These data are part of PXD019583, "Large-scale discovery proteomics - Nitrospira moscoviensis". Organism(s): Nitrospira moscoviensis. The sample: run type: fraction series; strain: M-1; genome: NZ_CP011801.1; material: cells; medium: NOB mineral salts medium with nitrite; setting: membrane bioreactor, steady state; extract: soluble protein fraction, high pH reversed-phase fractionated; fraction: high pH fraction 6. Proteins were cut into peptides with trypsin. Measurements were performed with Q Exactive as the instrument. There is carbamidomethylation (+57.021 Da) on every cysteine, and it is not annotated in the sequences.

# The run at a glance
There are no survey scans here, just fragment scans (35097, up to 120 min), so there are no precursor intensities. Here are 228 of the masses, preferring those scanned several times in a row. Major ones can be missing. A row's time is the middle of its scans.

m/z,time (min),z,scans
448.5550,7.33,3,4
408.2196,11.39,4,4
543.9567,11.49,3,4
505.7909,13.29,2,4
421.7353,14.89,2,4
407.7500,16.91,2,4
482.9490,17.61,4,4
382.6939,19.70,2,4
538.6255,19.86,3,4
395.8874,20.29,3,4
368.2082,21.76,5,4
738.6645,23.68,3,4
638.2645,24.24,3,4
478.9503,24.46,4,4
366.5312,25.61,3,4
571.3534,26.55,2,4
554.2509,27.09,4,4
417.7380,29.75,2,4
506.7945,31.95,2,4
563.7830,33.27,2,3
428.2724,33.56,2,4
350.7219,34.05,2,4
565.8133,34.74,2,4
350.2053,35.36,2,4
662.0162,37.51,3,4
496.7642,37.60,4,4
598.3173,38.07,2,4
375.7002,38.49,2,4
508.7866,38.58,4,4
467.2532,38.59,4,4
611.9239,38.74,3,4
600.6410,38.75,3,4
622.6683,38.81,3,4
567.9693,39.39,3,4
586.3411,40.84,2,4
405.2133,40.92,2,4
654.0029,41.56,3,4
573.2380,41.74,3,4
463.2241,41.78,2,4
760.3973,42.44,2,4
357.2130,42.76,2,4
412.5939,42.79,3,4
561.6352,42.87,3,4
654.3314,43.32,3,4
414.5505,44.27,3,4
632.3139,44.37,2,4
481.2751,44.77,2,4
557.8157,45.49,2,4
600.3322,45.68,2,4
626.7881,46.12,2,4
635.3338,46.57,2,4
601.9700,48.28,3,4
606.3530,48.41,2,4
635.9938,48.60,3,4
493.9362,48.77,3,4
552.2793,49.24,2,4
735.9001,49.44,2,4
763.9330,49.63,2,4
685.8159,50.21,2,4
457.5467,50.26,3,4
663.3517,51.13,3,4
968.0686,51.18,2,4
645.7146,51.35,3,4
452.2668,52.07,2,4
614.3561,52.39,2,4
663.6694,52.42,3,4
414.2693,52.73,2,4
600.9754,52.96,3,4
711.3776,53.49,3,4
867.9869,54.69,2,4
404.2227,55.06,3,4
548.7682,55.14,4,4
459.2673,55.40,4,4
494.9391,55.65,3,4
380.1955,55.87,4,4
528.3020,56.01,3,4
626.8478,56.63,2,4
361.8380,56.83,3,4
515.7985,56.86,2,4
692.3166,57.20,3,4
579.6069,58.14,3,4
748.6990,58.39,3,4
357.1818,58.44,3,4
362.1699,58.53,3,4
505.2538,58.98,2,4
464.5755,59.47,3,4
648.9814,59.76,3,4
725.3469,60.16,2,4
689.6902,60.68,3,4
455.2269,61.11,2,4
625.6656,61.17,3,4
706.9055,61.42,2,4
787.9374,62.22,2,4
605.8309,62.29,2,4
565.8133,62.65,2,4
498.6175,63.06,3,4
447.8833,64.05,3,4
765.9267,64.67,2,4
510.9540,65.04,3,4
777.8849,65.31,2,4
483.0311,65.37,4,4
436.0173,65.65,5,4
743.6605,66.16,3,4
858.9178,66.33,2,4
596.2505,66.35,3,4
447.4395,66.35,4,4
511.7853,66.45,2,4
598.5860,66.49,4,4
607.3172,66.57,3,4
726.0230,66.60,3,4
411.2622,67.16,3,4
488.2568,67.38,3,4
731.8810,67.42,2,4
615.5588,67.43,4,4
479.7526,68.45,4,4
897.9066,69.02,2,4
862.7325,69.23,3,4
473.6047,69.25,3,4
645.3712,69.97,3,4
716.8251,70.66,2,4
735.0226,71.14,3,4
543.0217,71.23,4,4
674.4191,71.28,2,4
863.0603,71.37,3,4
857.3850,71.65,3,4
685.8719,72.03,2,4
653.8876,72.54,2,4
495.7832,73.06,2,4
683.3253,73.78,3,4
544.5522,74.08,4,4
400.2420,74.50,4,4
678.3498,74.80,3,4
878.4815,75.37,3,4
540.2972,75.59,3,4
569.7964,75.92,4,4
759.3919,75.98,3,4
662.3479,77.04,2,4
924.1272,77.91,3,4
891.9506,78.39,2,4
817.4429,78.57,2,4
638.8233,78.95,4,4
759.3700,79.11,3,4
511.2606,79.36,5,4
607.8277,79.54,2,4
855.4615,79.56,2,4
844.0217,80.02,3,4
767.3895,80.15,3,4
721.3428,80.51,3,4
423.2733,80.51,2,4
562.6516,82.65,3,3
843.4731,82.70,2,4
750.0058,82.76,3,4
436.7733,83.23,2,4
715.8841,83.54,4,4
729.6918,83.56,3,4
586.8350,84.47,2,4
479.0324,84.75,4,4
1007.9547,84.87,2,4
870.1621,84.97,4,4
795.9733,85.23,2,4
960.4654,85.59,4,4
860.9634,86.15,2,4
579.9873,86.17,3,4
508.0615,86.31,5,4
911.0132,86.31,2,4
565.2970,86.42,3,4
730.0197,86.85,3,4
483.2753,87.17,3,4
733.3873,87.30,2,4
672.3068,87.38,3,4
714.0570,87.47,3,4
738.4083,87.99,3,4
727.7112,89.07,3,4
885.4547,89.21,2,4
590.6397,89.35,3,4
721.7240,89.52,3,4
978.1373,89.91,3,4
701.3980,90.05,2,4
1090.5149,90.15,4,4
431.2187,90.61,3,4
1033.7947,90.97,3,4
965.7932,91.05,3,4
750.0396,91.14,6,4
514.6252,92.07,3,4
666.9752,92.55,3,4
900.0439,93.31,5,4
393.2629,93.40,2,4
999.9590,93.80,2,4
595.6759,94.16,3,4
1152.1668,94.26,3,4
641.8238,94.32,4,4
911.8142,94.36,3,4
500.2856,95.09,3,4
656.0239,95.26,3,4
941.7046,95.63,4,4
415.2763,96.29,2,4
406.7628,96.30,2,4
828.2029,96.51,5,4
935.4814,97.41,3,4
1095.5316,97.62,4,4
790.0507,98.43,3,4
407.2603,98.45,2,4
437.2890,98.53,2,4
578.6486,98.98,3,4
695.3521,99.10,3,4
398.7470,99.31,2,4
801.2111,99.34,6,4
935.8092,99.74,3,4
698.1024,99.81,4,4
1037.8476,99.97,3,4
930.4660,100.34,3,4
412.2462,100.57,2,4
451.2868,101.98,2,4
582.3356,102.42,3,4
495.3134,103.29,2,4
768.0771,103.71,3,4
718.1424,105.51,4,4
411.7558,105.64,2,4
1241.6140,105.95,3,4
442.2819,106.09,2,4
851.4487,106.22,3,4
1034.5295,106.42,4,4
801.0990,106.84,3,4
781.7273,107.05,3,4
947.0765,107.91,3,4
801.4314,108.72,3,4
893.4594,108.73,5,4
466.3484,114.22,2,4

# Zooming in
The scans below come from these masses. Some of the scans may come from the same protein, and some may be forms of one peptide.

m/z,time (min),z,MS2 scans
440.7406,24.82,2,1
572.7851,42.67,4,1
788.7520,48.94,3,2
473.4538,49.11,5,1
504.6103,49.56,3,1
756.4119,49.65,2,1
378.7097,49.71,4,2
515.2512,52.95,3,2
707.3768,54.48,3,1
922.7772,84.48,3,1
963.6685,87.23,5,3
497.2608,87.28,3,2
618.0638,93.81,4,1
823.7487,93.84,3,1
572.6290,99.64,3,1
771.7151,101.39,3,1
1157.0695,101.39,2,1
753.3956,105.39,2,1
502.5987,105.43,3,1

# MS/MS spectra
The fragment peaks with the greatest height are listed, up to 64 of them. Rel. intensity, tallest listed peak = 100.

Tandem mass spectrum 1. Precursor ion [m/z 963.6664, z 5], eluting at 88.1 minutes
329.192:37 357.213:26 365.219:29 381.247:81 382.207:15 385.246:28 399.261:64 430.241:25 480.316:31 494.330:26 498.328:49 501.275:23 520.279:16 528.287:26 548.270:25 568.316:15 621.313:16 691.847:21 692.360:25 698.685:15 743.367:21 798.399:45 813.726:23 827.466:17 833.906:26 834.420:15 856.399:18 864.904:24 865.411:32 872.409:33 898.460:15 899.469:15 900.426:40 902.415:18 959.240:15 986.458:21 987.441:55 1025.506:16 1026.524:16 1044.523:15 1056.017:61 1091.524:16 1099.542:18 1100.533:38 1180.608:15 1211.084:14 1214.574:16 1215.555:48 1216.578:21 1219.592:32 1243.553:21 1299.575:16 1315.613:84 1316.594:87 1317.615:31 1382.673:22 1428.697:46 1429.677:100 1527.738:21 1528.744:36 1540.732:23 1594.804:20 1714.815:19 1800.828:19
Assignment: no confident match
A peptide near this m/z would explain some peaks: VISVVITDLNENTYFAK (2+), giving 365.22: y3; 399.26: b4; 498.33: b5; 872.41: y7; 986.46: y8; 1099.54: y9; 1214.57: y10; 1315.61: y11; 1428.70: y12

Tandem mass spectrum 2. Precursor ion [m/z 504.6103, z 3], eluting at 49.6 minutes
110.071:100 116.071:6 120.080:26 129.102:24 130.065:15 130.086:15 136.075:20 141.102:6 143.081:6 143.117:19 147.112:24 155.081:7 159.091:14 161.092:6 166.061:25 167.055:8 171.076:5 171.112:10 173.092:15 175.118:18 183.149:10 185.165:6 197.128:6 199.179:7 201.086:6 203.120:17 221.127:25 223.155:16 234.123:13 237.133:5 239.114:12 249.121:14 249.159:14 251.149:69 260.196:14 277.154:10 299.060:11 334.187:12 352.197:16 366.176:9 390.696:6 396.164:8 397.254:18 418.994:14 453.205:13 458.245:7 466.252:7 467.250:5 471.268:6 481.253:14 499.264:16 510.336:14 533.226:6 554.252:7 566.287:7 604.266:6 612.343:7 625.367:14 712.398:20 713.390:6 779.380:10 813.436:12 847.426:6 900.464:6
Assignment: IHTFLSTSDIHLK - secure, 99%
Fragment matches: 110.07: immonium H; 251.15: b2; 120.08: immonium F; 221.13: int. TF-28; 147.11: y1; 129.10: y1-18; 712.40: y6; 397.25: y3; 499.26: b4; 352.20: b3; 223.16: a2; 130.09: y1-17; 260.20: y2; 249.12: int. TF; 510.34: y4; 481.25: b4-18; 625.37: y5; 453.21: int. SDIH; 239.11: int. HT; 813.44: y7; 334.19: b3-18; 366.18: int. DIH; 612.34: b5; 471.27: a4; 900.46: y8

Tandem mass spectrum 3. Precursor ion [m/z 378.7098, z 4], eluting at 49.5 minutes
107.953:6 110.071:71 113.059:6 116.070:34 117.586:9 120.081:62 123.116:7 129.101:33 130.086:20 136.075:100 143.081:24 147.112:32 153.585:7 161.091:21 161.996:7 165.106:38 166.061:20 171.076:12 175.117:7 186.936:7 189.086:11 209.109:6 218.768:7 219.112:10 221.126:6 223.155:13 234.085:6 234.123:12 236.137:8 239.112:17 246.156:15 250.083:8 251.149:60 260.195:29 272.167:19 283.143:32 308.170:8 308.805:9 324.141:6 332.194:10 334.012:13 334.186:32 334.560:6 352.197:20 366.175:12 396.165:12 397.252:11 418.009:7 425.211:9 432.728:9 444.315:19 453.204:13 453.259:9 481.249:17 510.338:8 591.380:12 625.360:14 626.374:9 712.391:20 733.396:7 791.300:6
Same neutral mass as scan 2, in a different charge state and at about the same time. The peaks in common include that scan's b2, b3, y1, y2, y3, y4, y5 and y6.
Assignment: IHTFLSTSDIHLK - secure, 99%
Fragment matches: 110.07: immonium H; 120.08: immonium F; 251.15: b2; 129.10: y1-18; 334.19: b3-18; 147.11: y1; 260.20: y2; 352.20: b3; 712.39: y6; 130.09: y1-17; 481.25: b4-18; 625.36: y5; 453.20: int. SDIH; 223.16: a2; 366.18: int. DIH; 397.25: y3; 510.34: y4

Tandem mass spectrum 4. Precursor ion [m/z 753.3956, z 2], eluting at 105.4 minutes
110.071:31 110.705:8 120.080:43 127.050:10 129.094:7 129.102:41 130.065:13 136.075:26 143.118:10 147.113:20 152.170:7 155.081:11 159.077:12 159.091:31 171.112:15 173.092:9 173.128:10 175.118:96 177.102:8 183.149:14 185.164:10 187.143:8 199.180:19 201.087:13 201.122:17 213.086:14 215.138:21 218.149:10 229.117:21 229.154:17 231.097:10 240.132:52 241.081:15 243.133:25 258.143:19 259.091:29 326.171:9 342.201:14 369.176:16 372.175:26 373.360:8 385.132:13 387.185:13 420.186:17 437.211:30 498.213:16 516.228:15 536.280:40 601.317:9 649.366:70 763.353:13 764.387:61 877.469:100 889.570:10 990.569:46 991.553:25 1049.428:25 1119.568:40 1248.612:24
Assignment: GSIEEIIDIVFDR - secure, 99%
Fragment matches: 877.47: y7; 175.12: y1; 649.37: y5; 764.39: y6; 240.13: b3-18; 990.57: y8; 120.08: immonium F; 536.28: y4; 437.21: y3; 259.09: int. EE; 372.18: int. IEE; 243.13: int. IE; 215.14: int. IE-28; 229.12: int. ID; 258.14: b3; 420.19: y3-17; 201.12: int. SI; 369.18: b4-18; 498.21: b5-18; 516.23: b5; 241.08: int. EE-18; 342.20: int. IID; 387.19: b4; 173.13: int. SI-28; 127.05: b2-18; 231.10: int. EE-28

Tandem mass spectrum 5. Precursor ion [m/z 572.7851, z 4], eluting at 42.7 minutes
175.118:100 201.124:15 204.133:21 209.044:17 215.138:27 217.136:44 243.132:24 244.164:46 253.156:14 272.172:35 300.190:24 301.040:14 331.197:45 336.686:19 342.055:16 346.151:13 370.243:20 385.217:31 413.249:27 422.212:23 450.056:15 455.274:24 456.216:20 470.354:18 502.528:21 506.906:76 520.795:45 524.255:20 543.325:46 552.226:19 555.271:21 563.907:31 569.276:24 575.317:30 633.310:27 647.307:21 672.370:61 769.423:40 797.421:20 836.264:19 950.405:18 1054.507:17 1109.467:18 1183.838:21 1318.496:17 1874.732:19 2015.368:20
Assignment: RPSDFSGLHGTHEPPPPFPSK with an M+1 precursor - probable, 90%
Fragment matches: 506.91: b14(3+); 672.37: y6; 331.20: y3; 769.42: y7; 385.22: y7(2+); 575.32: y5; 569.28: b11-18(2+); 456.22: b4; 336.69: y6(2+); 1054.51: b10

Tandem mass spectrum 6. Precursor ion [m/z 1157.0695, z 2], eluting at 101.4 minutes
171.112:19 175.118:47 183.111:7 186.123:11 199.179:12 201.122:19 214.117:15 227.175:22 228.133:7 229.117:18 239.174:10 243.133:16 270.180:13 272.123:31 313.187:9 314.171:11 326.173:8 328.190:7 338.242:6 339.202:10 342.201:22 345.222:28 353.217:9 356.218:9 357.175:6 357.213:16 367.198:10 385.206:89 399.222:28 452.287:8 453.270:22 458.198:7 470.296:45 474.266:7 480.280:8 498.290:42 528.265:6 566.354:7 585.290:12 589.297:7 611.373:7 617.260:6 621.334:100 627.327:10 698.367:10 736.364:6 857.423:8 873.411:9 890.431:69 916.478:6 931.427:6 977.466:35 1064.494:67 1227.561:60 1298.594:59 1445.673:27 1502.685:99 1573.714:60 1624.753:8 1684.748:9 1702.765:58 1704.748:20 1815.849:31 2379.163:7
Assignment: LGVDIIEAGFAYSSPGDFEAVR - secure, 99%
Fragment matches: 621.33: y5; 1502.69: y14; 385.21: b4; 890.43: y8; 1064.49: y10; 1573.71: y15; 1227.56: y11; 1298.59: y12; 1702.77: y16; 175.12: y1; 470.30: a5; 498.29: b5; 977.47: y9; 272.12: int. GVD; 1815.85: y17; 345.22: y3; 1445.67: y13; 342.20: int. DII; 227.18: int. II; 171.11: b2; 201.12: int. DI-28; 229.12: int. DI; 243.13: int. IE; 357.21: a4; 270.18: b3; 199.18: int. II-28; 314.17: int. IEA; 367.20: b4-18; 873.41: y8-17; 1684.75: y16-18; 356.22: int. IIE; 480.28: b5-18; 611.37: b6; 474.27: y4; 736.36: y6

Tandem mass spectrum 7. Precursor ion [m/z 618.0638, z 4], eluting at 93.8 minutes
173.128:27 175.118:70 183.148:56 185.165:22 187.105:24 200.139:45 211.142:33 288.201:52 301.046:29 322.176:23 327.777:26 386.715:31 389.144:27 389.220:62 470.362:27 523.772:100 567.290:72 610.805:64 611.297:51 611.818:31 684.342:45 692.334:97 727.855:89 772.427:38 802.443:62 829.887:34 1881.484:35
Assignment: LGVDIIEAGFAYSSPGDFEAVRR - probable, 90%
Fragment matches: 523.77: y9(2+); 692.33: y12(2+); 727.86: y13(2+); 567.29: y10(2+); 175.12: y1; 610.81: y11(2+); 389.22: y6(2+); 829.89: y15(2+)

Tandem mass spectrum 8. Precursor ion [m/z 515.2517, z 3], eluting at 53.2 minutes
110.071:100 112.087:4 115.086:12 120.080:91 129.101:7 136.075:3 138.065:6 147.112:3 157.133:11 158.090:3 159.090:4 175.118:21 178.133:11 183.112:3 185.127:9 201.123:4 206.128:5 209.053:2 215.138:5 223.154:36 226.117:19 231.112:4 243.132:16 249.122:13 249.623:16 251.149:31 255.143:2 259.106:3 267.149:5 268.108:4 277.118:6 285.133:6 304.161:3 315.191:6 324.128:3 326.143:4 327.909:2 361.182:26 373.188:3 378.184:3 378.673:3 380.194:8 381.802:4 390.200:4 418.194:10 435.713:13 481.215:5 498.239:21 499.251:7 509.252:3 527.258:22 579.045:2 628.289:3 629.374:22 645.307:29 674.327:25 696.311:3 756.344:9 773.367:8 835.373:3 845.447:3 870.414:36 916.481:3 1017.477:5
Assignment: HLEFFPQFHGER - secure, 99%
Fragment matches: 110.07: immonium H; 120.08: immonium F; 870.41: y7; 223.15: a2; 251.15: b2; 645.31: y5; 361.18: y3; 674.33: b5; 527.26: b4; 175.12: y1; 498.24: y4; 226.12: int. PQ; 249.62: y4(2+); 243.13: int. LE; 435.71: y7(2+); 249.12: int. EF-28; 756.34: y6-17; 773.37: y6; 380.19: b3; 277.12: int. EF; 285.13: int. FH; 1017.48: y8; 215.14: int. LE-28; 481.22: y4-17; 390.20: int. LEF; 112.09: immonium R-17; 378.18: y6-18(2+); 304.16: y2; 696.31: int. PQFHGE; 378.67: y6-17(2+); 259.11: int. EF-18; 324.13: int. HGE; 373.19: int. FPQ; 158.09: y1-17

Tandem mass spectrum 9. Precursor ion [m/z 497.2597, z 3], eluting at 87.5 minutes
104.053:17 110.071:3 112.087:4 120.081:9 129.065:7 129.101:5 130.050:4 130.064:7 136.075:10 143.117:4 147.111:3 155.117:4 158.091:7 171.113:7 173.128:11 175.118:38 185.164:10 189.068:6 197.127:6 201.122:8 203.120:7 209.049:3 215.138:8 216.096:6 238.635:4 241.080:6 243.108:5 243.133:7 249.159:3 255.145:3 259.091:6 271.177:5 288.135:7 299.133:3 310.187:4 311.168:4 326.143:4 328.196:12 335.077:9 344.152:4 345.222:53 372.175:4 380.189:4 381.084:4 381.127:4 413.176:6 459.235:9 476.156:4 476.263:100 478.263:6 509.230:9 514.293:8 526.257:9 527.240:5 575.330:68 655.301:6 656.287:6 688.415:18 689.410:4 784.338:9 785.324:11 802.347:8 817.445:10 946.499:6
Assignment: AGNTSLEEIVMGLR - secure, 99%
Fragment matches: 476.26: y4; 575.33: y5; 345.22: y3; 175.12: y1; 688.42: y6; 104.05: immonium M; 328.20: y3-17; 785.32: b8-17; 173.13: int. SL-28; 784.34: b8-18; 526.26: b6-18; 459.24: y4-17; 215.14: int. LE-28; 802.35: b8; 201.12: int. SL; 171.11: int. GL; 129.07: b2; 288.14: int. VMG; 158.09: y1-17; 243.13: int. LE; 655.30: b7-18; 241.08: int. EE-18; 216.10: int. NT; 656.29: b7-17; 946.50: y8; 259.09: int. EE; 189.07: int. MG; 413.18: b5-18; 243.11: b3; 527.24: b6-17; 271.18: y2-17; 112.09: immonium R-17; 143.12: int. GL-28; 372.18: int. LEE; 326.14: b4-18; 344.15: b4; 238.64: y4(2+)

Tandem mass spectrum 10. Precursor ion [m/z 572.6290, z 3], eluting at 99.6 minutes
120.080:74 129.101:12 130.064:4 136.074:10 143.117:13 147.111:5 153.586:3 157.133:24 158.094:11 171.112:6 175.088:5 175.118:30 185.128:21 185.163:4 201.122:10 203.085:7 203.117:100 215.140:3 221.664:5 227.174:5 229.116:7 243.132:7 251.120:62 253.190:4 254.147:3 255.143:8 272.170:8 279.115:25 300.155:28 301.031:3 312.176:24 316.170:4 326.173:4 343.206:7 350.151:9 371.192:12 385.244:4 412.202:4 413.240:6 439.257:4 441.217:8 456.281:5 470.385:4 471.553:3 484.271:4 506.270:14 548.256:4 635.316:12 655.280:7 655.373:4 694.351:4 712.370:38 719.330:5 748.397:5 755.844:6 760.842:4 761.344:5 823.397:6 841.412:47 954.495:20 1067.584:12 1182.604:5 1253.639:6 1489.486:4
Assignment: FMALADLLEGTLEHR - secure, 99%
Fragment matches: 120.08: immonium F; 251.12: a2; 841.41: y7; 712.37: y6; 175.12: y1; 300.16: int. LAD; 279.12: b2; 157.13: int. AL-28; 312.18: y2; 185.13: int. AL; 954.50: y8; 371.19: int. ALAD; 1067.58: y9; 201.12: int. DL-28; 350.15: b3; 441.22: y3; 229.12: int. DL; 203.09: int. MA; 243.13: int. LE; 1253.64: y11; 413.24: int. LADL; 823.40: y7-18; 227.17: int. LL; 1182.60: y10; 175.09: int. MA-28; 316.17: int. MAL; 412.20: y7-18(2+)

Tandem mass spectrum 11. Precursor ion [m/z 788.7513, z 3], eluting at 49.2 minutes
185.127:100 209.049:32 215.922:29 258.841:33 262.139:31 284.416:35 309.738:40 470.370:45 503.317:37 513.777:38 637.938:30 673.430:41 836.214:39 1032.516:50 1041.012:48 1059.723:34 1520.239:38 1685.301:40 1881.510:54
Assignment: AIVGANAFAHTSGIHQDGLLKDK with an M+1 precursor - uncertain, 55%
Fragment matches: 185.13: b2; 673.43: y6; 503.32: y4; 262.14: y2

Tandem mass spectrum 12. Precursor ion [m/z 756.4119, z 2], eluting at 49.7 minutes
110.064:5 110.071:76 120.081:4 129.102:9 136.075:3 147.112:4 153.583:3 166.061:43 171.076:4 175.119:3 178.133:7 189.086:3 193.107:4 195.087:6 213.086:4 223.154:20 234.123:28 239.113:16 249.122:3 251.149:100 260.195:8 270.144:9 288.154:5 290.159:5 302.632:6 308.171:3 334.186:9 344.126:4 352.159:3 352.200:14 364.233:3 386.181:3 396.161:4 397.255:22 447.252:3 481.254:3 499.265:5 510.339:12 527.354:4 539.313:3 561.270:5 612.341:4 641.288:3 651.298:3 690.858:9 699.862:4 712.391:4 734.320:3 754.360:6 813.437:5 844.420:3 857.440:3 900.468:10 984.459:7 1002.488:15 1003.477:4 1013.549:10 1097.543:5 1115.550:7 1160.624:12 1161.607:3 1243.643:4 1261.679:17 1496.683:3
Same neutral mass as scan 2, in a different charge state and at about the same time. The peaks in common include that scan's b5, y1, y2, y3, y4, y6, y7 and y8.
Assignment: IHTFLSTSDIHLK - secure, 99%
Fragment matches: 251.15: b2; 110.07: immonium H; 397.26: y3; 223.15: a2; 1261.68: y11; 239.11: int. HT; 1002.49: b9; 352.20: b3; 510.34: y4; 1160.62: y10; 900.47: y8; 1013.55: y9; 690.86: y12-18(2+); 334.19: b3-18; 129.10: y1-18; 260.20: y2; 984.46: b9-18; 1115.55: b10; 1097.54: b10-18; 813.44: y7; 499.27: b4; 699.86: y12(2+); 147.11: y1; 171.08: int. ST-18; 612.34: b5; 1243.64: y11-18; 712.39: y6; 120.08: immonium F; 481.25: b4-18; 249.12: int. TF; 364.23: int. IHL; 386.18: int. HTF; 189.09: int. ST

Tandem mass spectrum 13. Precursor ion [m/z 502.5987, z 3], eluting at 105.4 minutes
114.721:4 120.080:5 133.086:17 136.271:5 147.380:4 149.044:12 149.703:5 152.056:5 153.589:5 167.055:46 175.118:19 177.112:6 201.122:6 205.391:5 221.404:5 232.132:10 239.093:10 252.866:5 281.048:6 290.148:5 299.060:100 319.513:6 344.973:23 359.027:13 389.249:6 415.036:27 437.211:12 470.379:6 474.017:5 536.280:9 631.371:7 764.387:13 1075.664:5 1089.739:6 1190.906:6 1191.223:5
The same neutral mass as scan 4, at another charge and at about the same time. Recurring here: scan 4's y1, y3, y4 and y6.
Assignment: GSIEEIIDIVFDR - probable, 90%
Fragment matches: 175.12: y1; 764.39: y6; 437.21: y3; 536.28: y4; 120.08: immonium F; 290.15: y2

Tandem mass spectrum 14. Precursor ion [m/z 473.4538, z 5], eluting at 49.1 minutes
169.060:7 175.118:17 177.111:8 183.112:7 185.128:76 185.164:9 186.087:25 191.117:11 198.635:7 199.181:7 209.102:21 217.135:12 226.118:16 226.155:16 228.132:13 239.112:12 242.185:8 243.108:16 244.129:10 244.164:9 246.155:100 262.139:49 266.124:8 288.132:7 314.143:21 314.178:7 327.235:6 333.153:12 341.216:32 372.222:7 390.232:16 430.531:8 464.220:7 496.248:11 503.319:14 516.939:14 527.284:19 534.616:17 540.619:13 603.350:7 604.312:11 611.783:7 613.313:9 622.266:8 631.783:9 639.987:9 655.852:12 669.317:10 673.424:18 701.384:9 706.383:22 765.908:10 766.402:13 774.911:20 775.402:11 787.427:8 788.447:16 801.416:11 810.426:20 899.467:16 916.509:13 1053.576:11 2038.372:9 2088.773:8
Assignment: AIVGANAFAHTSGIHQDGLLKDK - secure, 99%
Fragment matches: 185.13: b2; 262.14: y2; 341.22: b4; 186.09: int. AN; 706.38: y13(2+); 209.10: int. AH; 314.14: int. GANA; 774.91: y14(2+); 810.43: y15(2+); 527.28: b11(2+); 673.42: y6; 390.23: y3; 243.11: int. GAN; 788.45: y7; 899.47: y8-17; 516.94: y14(3+); 503.32: y4; 228.13: int. VGA; 540.62: y15(3+); 766.40: y14-17(2+); 916.51: y8; 333.15: int. NAF; 655.85: b14(2+); 239.11: int. HT; 1053.58: y9; 801.42: y15-18(2+); 244.13: y2-18; 765.91: y14-18(2+); 701.38: b21(3+); 613.31: y17(3+); 266.12: int. HQ; 242.19: int. LK; 372.22: y3-18

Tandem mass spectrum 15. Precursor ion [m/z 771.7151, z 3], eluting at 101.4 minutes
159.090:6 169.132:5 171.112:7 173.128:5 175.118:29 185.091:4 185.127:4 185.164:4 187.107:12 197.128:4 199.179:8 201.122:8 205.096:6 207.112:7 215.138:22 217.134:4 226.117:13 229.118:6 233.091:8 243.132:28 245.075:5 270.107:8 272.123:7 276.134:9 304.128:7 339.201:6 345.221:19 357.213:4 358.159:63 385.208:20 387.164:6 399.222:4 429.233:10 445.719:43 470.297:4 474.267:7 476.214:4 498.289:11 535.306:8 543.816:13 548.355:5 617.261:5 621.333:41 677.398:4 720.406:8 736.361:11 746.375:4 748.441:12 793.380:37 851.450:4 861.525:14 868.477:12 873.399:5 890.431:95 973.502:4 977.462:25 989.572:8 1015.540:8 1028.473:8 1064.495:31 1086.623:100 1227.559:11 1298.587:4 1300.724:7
Same neutral mass as scan 6, at another charge and at about the same time. The peaks in common include that scan's y4, y5, y6, y8, y9, y10, y11 and y12.
Assignment: LGVDIIEAGFAYSSPGDFEAVR - secure, 99%
Fragment matches: 890.43: y8; 445.72: y8(2+); 621.33: y5; 793.38: y7; 1064.50: y10; 175.12: y1; 243.13: int. IE; 977.46: y9; 215.14: int. IE-28; 385.21: b4; 345.22: y3; 868.48: b9; 736.36: y6; 498.29: b5; 1227.56: y11; 276.13: int. AGF; 201.12: int. DI-28; 270.11: int. PGD; 1015.54: b10; 171.11: b2; 474.27: y4; 272.12: int. GVD; 229.12: int. DI; 205.10: int. GF; 873.40: y8-17; 1298.59: y12; 185.09: int. SP; 470.30: a5; 357.21: a4

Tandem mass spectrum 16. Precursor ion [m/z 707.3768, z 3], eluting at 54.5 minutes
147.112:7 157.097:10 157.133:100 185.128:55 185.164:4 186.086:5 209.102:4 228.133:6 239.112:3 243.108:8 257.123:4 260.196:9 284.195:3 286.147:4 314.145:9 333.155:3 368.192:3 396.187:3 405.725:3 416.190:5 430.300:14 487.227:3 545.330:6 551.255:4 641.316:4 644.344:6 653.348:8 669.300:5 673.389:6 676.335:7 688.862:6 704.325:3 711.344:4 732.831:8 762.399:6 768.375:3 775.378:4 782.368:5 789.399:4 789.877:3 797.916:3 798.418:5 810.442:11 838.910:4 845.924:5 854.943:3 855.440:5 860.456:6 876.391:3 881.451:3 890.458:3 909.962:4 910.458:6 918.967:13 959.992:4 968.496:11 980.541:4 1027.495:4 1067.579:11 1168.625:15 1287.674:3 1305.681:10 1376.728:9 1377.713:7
Compared with scan 14, the neutral mass is about 243.12 Da lighter. Shared peaks include that scan's b2. Moved by the same mass: scan 14's y3 to 147.11 (y1 here), y4 to 260.20 (y2 here), y6 to 430.30 (y4 here), y7 to 545.33 (y5 here), y8 to 673.39 (y6 here).
Assignment: AIVGANAFAHTSGIHQDGLLK - secure, 99%
Fragment matches: 157.13: a2; 185.13: b2; 1168.63: y11; 430.30: y4; 918.97: y18(2+); 968.50: y19(2+); 810.44: y7; 1067.58: y10; 1305.68: y12; 157.10: int. VG; 1376.73: y13; 314.15: int. GANA; 260.20: y2; 243.11: int. GAN; 653.35: y12(2+); 147.11: y1; 228.13: int. VGA; 910.46: y18-17(2+); 545.33: y5; 644.34: y12-18(2+); 673.39: y6; 688.86: y13(2+); 762.40: y14(2+); 186.09: int. AN; 798.42: b9-17; 855.44: y16(2+) isotope; 845.92: b17(2+); 959.99: y19-17(2+); 209.10: int. AH; 789.40: y15-17(2+); 980.54: y9; 909.96: y18-18(2+); 257.12: int. ANA; 284.20: b3; 890.46: y17(2+); 239.11: int. HT; 881.45: y17-18(2+); 854.94: y16(2+); 333.16: int. NAF; 797.92: y15(2+); 1287.67: y12-18; 405.73: y7(2+)

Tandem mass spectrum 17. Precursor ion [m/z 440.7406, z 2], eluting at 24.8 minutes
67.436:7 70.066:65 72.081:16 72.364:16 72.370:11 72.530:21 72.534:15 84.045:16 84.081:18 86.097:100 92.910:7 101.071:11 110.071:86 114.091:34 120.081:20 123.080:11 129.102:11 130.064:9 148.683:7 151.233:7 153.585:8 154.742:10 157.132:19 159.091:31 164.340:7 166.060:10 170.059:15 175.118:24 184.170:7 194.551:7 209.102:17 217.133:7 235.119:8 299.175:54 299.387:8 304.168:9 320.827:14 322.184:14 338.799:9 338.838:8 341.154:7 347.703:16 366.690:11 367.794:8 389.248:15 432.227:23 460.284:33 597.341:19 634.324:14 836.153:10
Assignment: WPHAITR - probable, 95%
Fragment matches: 86.10: immonium L/I; 110.07: immonium H; 70.07: immonium P; 299.18: y5(2+); 460.28: y4; 159.09: immonium W; 175.12: y1; 432.23: p-17(2+); 597.34: y5; 209.10: int. HA; 347.70: y6(2+); 389.25: y3; 322.18: int. HAI; 235.12: int. PH

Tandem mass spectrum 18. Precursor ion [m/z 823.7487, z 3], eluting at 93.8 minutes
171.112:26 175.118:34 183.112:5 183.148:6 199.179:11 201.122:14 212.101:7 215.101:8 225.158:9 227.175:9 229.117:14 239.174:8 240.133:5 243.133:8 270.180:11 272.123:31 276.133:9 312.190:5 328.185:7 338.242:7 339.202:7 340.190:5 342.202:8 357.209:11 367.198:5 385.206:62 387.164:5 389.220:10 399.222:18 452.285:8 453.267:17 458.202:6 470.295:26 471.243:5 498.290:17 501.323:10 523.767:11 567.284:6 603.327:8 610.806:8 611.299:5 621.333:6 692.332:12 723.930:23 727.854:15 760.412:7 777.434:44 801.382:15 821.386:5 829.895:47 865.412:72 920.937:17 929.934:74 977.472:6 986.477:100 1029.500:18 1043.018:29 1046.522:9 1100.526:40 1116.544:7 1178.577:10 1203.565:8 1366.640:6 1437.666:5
The same neutral mass as scan 7, in a different charge state and at about the same time. Recurring here: that scan's y1, y6(2+), y9(2+), y10(2+), y11(2+), y12(2+), y13(2+) and y15(2+).
Assignment: LGVDIIEAGFAYSSPGDFEAVRR - secure, 99%
Fragment matches: 986.48: y18(2+); 929.93: y17(2+); 865.41: y16(2+); 385.21: b4; 829.90: y15(2+); 777.43: y6; 1100.53: y20(2+); 175.12: y1; 272.12: int. GVD; 1043.02: y19(2+); 171.11: b2; 470.30: a5; 1029.50: y9-17; 920.94: y17-18(2+); 498.29: b5; 727.85: y13(2+); 801.38: y14(2+); 201.12: int. DI-28; 229.12: int. DI; 692.33: y12(2+); 357.21: a4; 523.77: y9(2+); 199.18: int. II-28; 270.18: b3; 501.32: y4; 1178.58: y22(2+); 389.22: y6(2+); 1046.52: y9; 227.18: int. II; 276.13: int. AGF; 1203.57: y11-17; 215.10: int. VD; 243.13: int. IE; 610.81: y11(2+); 342.20: int. DII; 760.41: y6-17; 328.19: int. VDI; 1116.54: y10-17; 1366.64: y12-17; 567.28: y10(2+); 977.47: y18-18(2+); 821.39: y15-17(2+); 1437.67: y13-17; 471.24: int. DIIE; 367.20: b4-18

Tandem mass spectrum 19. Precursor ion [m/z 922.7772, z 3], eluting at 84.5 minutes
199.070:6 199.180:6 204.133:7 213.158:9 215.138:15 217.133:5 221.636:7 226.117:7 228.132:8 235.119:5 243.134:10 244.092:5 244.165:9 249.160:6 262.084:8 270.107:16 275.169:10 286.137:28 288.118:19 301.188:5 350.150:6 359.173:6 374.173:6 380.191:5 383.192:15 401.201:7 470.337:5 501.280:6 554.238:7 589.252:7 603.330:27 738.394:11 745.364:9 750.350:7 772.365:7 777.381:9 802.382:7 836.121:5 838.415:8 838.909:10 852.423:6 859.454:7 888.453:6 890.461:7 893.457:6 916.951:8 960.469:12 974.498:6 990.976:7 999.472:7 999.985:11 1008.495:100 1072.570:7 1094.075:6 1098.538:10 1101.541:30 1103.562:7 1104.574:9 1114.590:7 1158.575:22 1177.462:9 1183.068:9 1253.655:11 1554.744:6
Assignment: ADTLYWPSGVSACGEALVVADTGNRR with an M+1 precursor - probable, 90%
Fragment matches: 1008.50: y20(2+); 1101.54: y21(2+); 286.14: int. VAD; 603.33: y5; 288.12: b3; 270.11: b3-18; 215.14: int. TL; 383.19: b4-18; 999.99: y20-17(2+); 243.13: y4-17(2+); 1183.07: y22(2+); 213.16: int. LV; 838.42: y16(2+); 401.20: b4; 772.37: y7-17; 750.35: b6; 350.15: int. YW; 888.45: y8

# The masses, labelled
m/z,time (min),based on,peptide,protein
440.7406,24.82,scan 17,WPHAITR,NHL repeat protein (A0A088NNR6)
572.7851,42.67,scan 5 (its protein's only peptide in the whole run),RPSDFSGLHGTHEPPPPFPSK with an M+1 precursor,Transcriptional regulator (Modular protein) (A0A0K2G7M7) (rests on one peptide)
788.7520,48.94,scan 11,AIVGANAFAHTSGIHQDGLLKDK with an M+1 precursor (uncertain),"leuA, if the peptide is right"
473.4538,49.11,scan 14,AIVGANAFAHTSGIHQDGLLKDK,leuA
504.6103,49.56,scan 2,IHTFLSTSDIHLK,leuA
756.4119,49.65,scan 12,IHTFLSTSDIHLK,leuA
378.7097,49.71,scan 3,IHTFLSTSDIHLK,leuA
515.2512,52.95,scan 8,HLEFFPQFHGER,cobL
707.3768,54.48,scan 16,AIVGANAFAHTSGIHQDGLLK,leuA
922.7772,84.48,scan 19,ADTLYWPSGVSACGEALVVADTGNRR with an M+1 precursor,NHL repeat protein (A0A088NNR6)
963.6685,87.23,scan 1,not assigned,-
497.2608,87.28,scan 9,AGNTSLEEIVMGLR,leuA
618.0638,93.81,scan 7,LGVDIIEAGFAYSSPGDFEAVRR,leuA
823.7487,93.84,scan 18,LGVDIIEAGFAYSSPGDFEAVRR,leuA
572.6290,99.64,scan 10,FMALADLLEGTLEHR,Polymerase nucleotidyl transferase domain-containing protein (A0A0K2GG52)
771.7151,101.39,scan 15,LGVDIIEAGFAYSSPGDFEAVR,leuA
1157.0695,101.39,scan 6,LGVDIIEAGFAYSSPGDFEAVR,leuA
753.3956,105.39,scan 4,GSIEEIIDIVFDR,cobL
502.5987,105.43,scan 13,GSIEEIIDIVFDR,cobL

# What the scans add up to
- Scans 2, 3, 6, 7, 9, 12, 14, 15, 16 and 18: 6 peptides of 2-isopropylmalate synthase (leuA, A0A0K2G8K3). These scans cover residues 38-60, 96-108, 236-249 and 286-308 of its 514 residues. Scan 11 may belong here too.
- Scans 4, 8 and 13: 2 peptides of Precorrin-6Y C(5,15)-methyltransferase (Decarboxylating) (cobL, A0A0K2GAP8). These scans cover residues 40-51 and 335-347 of its 418 residues.
- Scans 17 and 19: 2 peptides of NHL repeat protein (A0A088NNR6). These scans cover residues 88-113 and 155-161 of its 312 residues.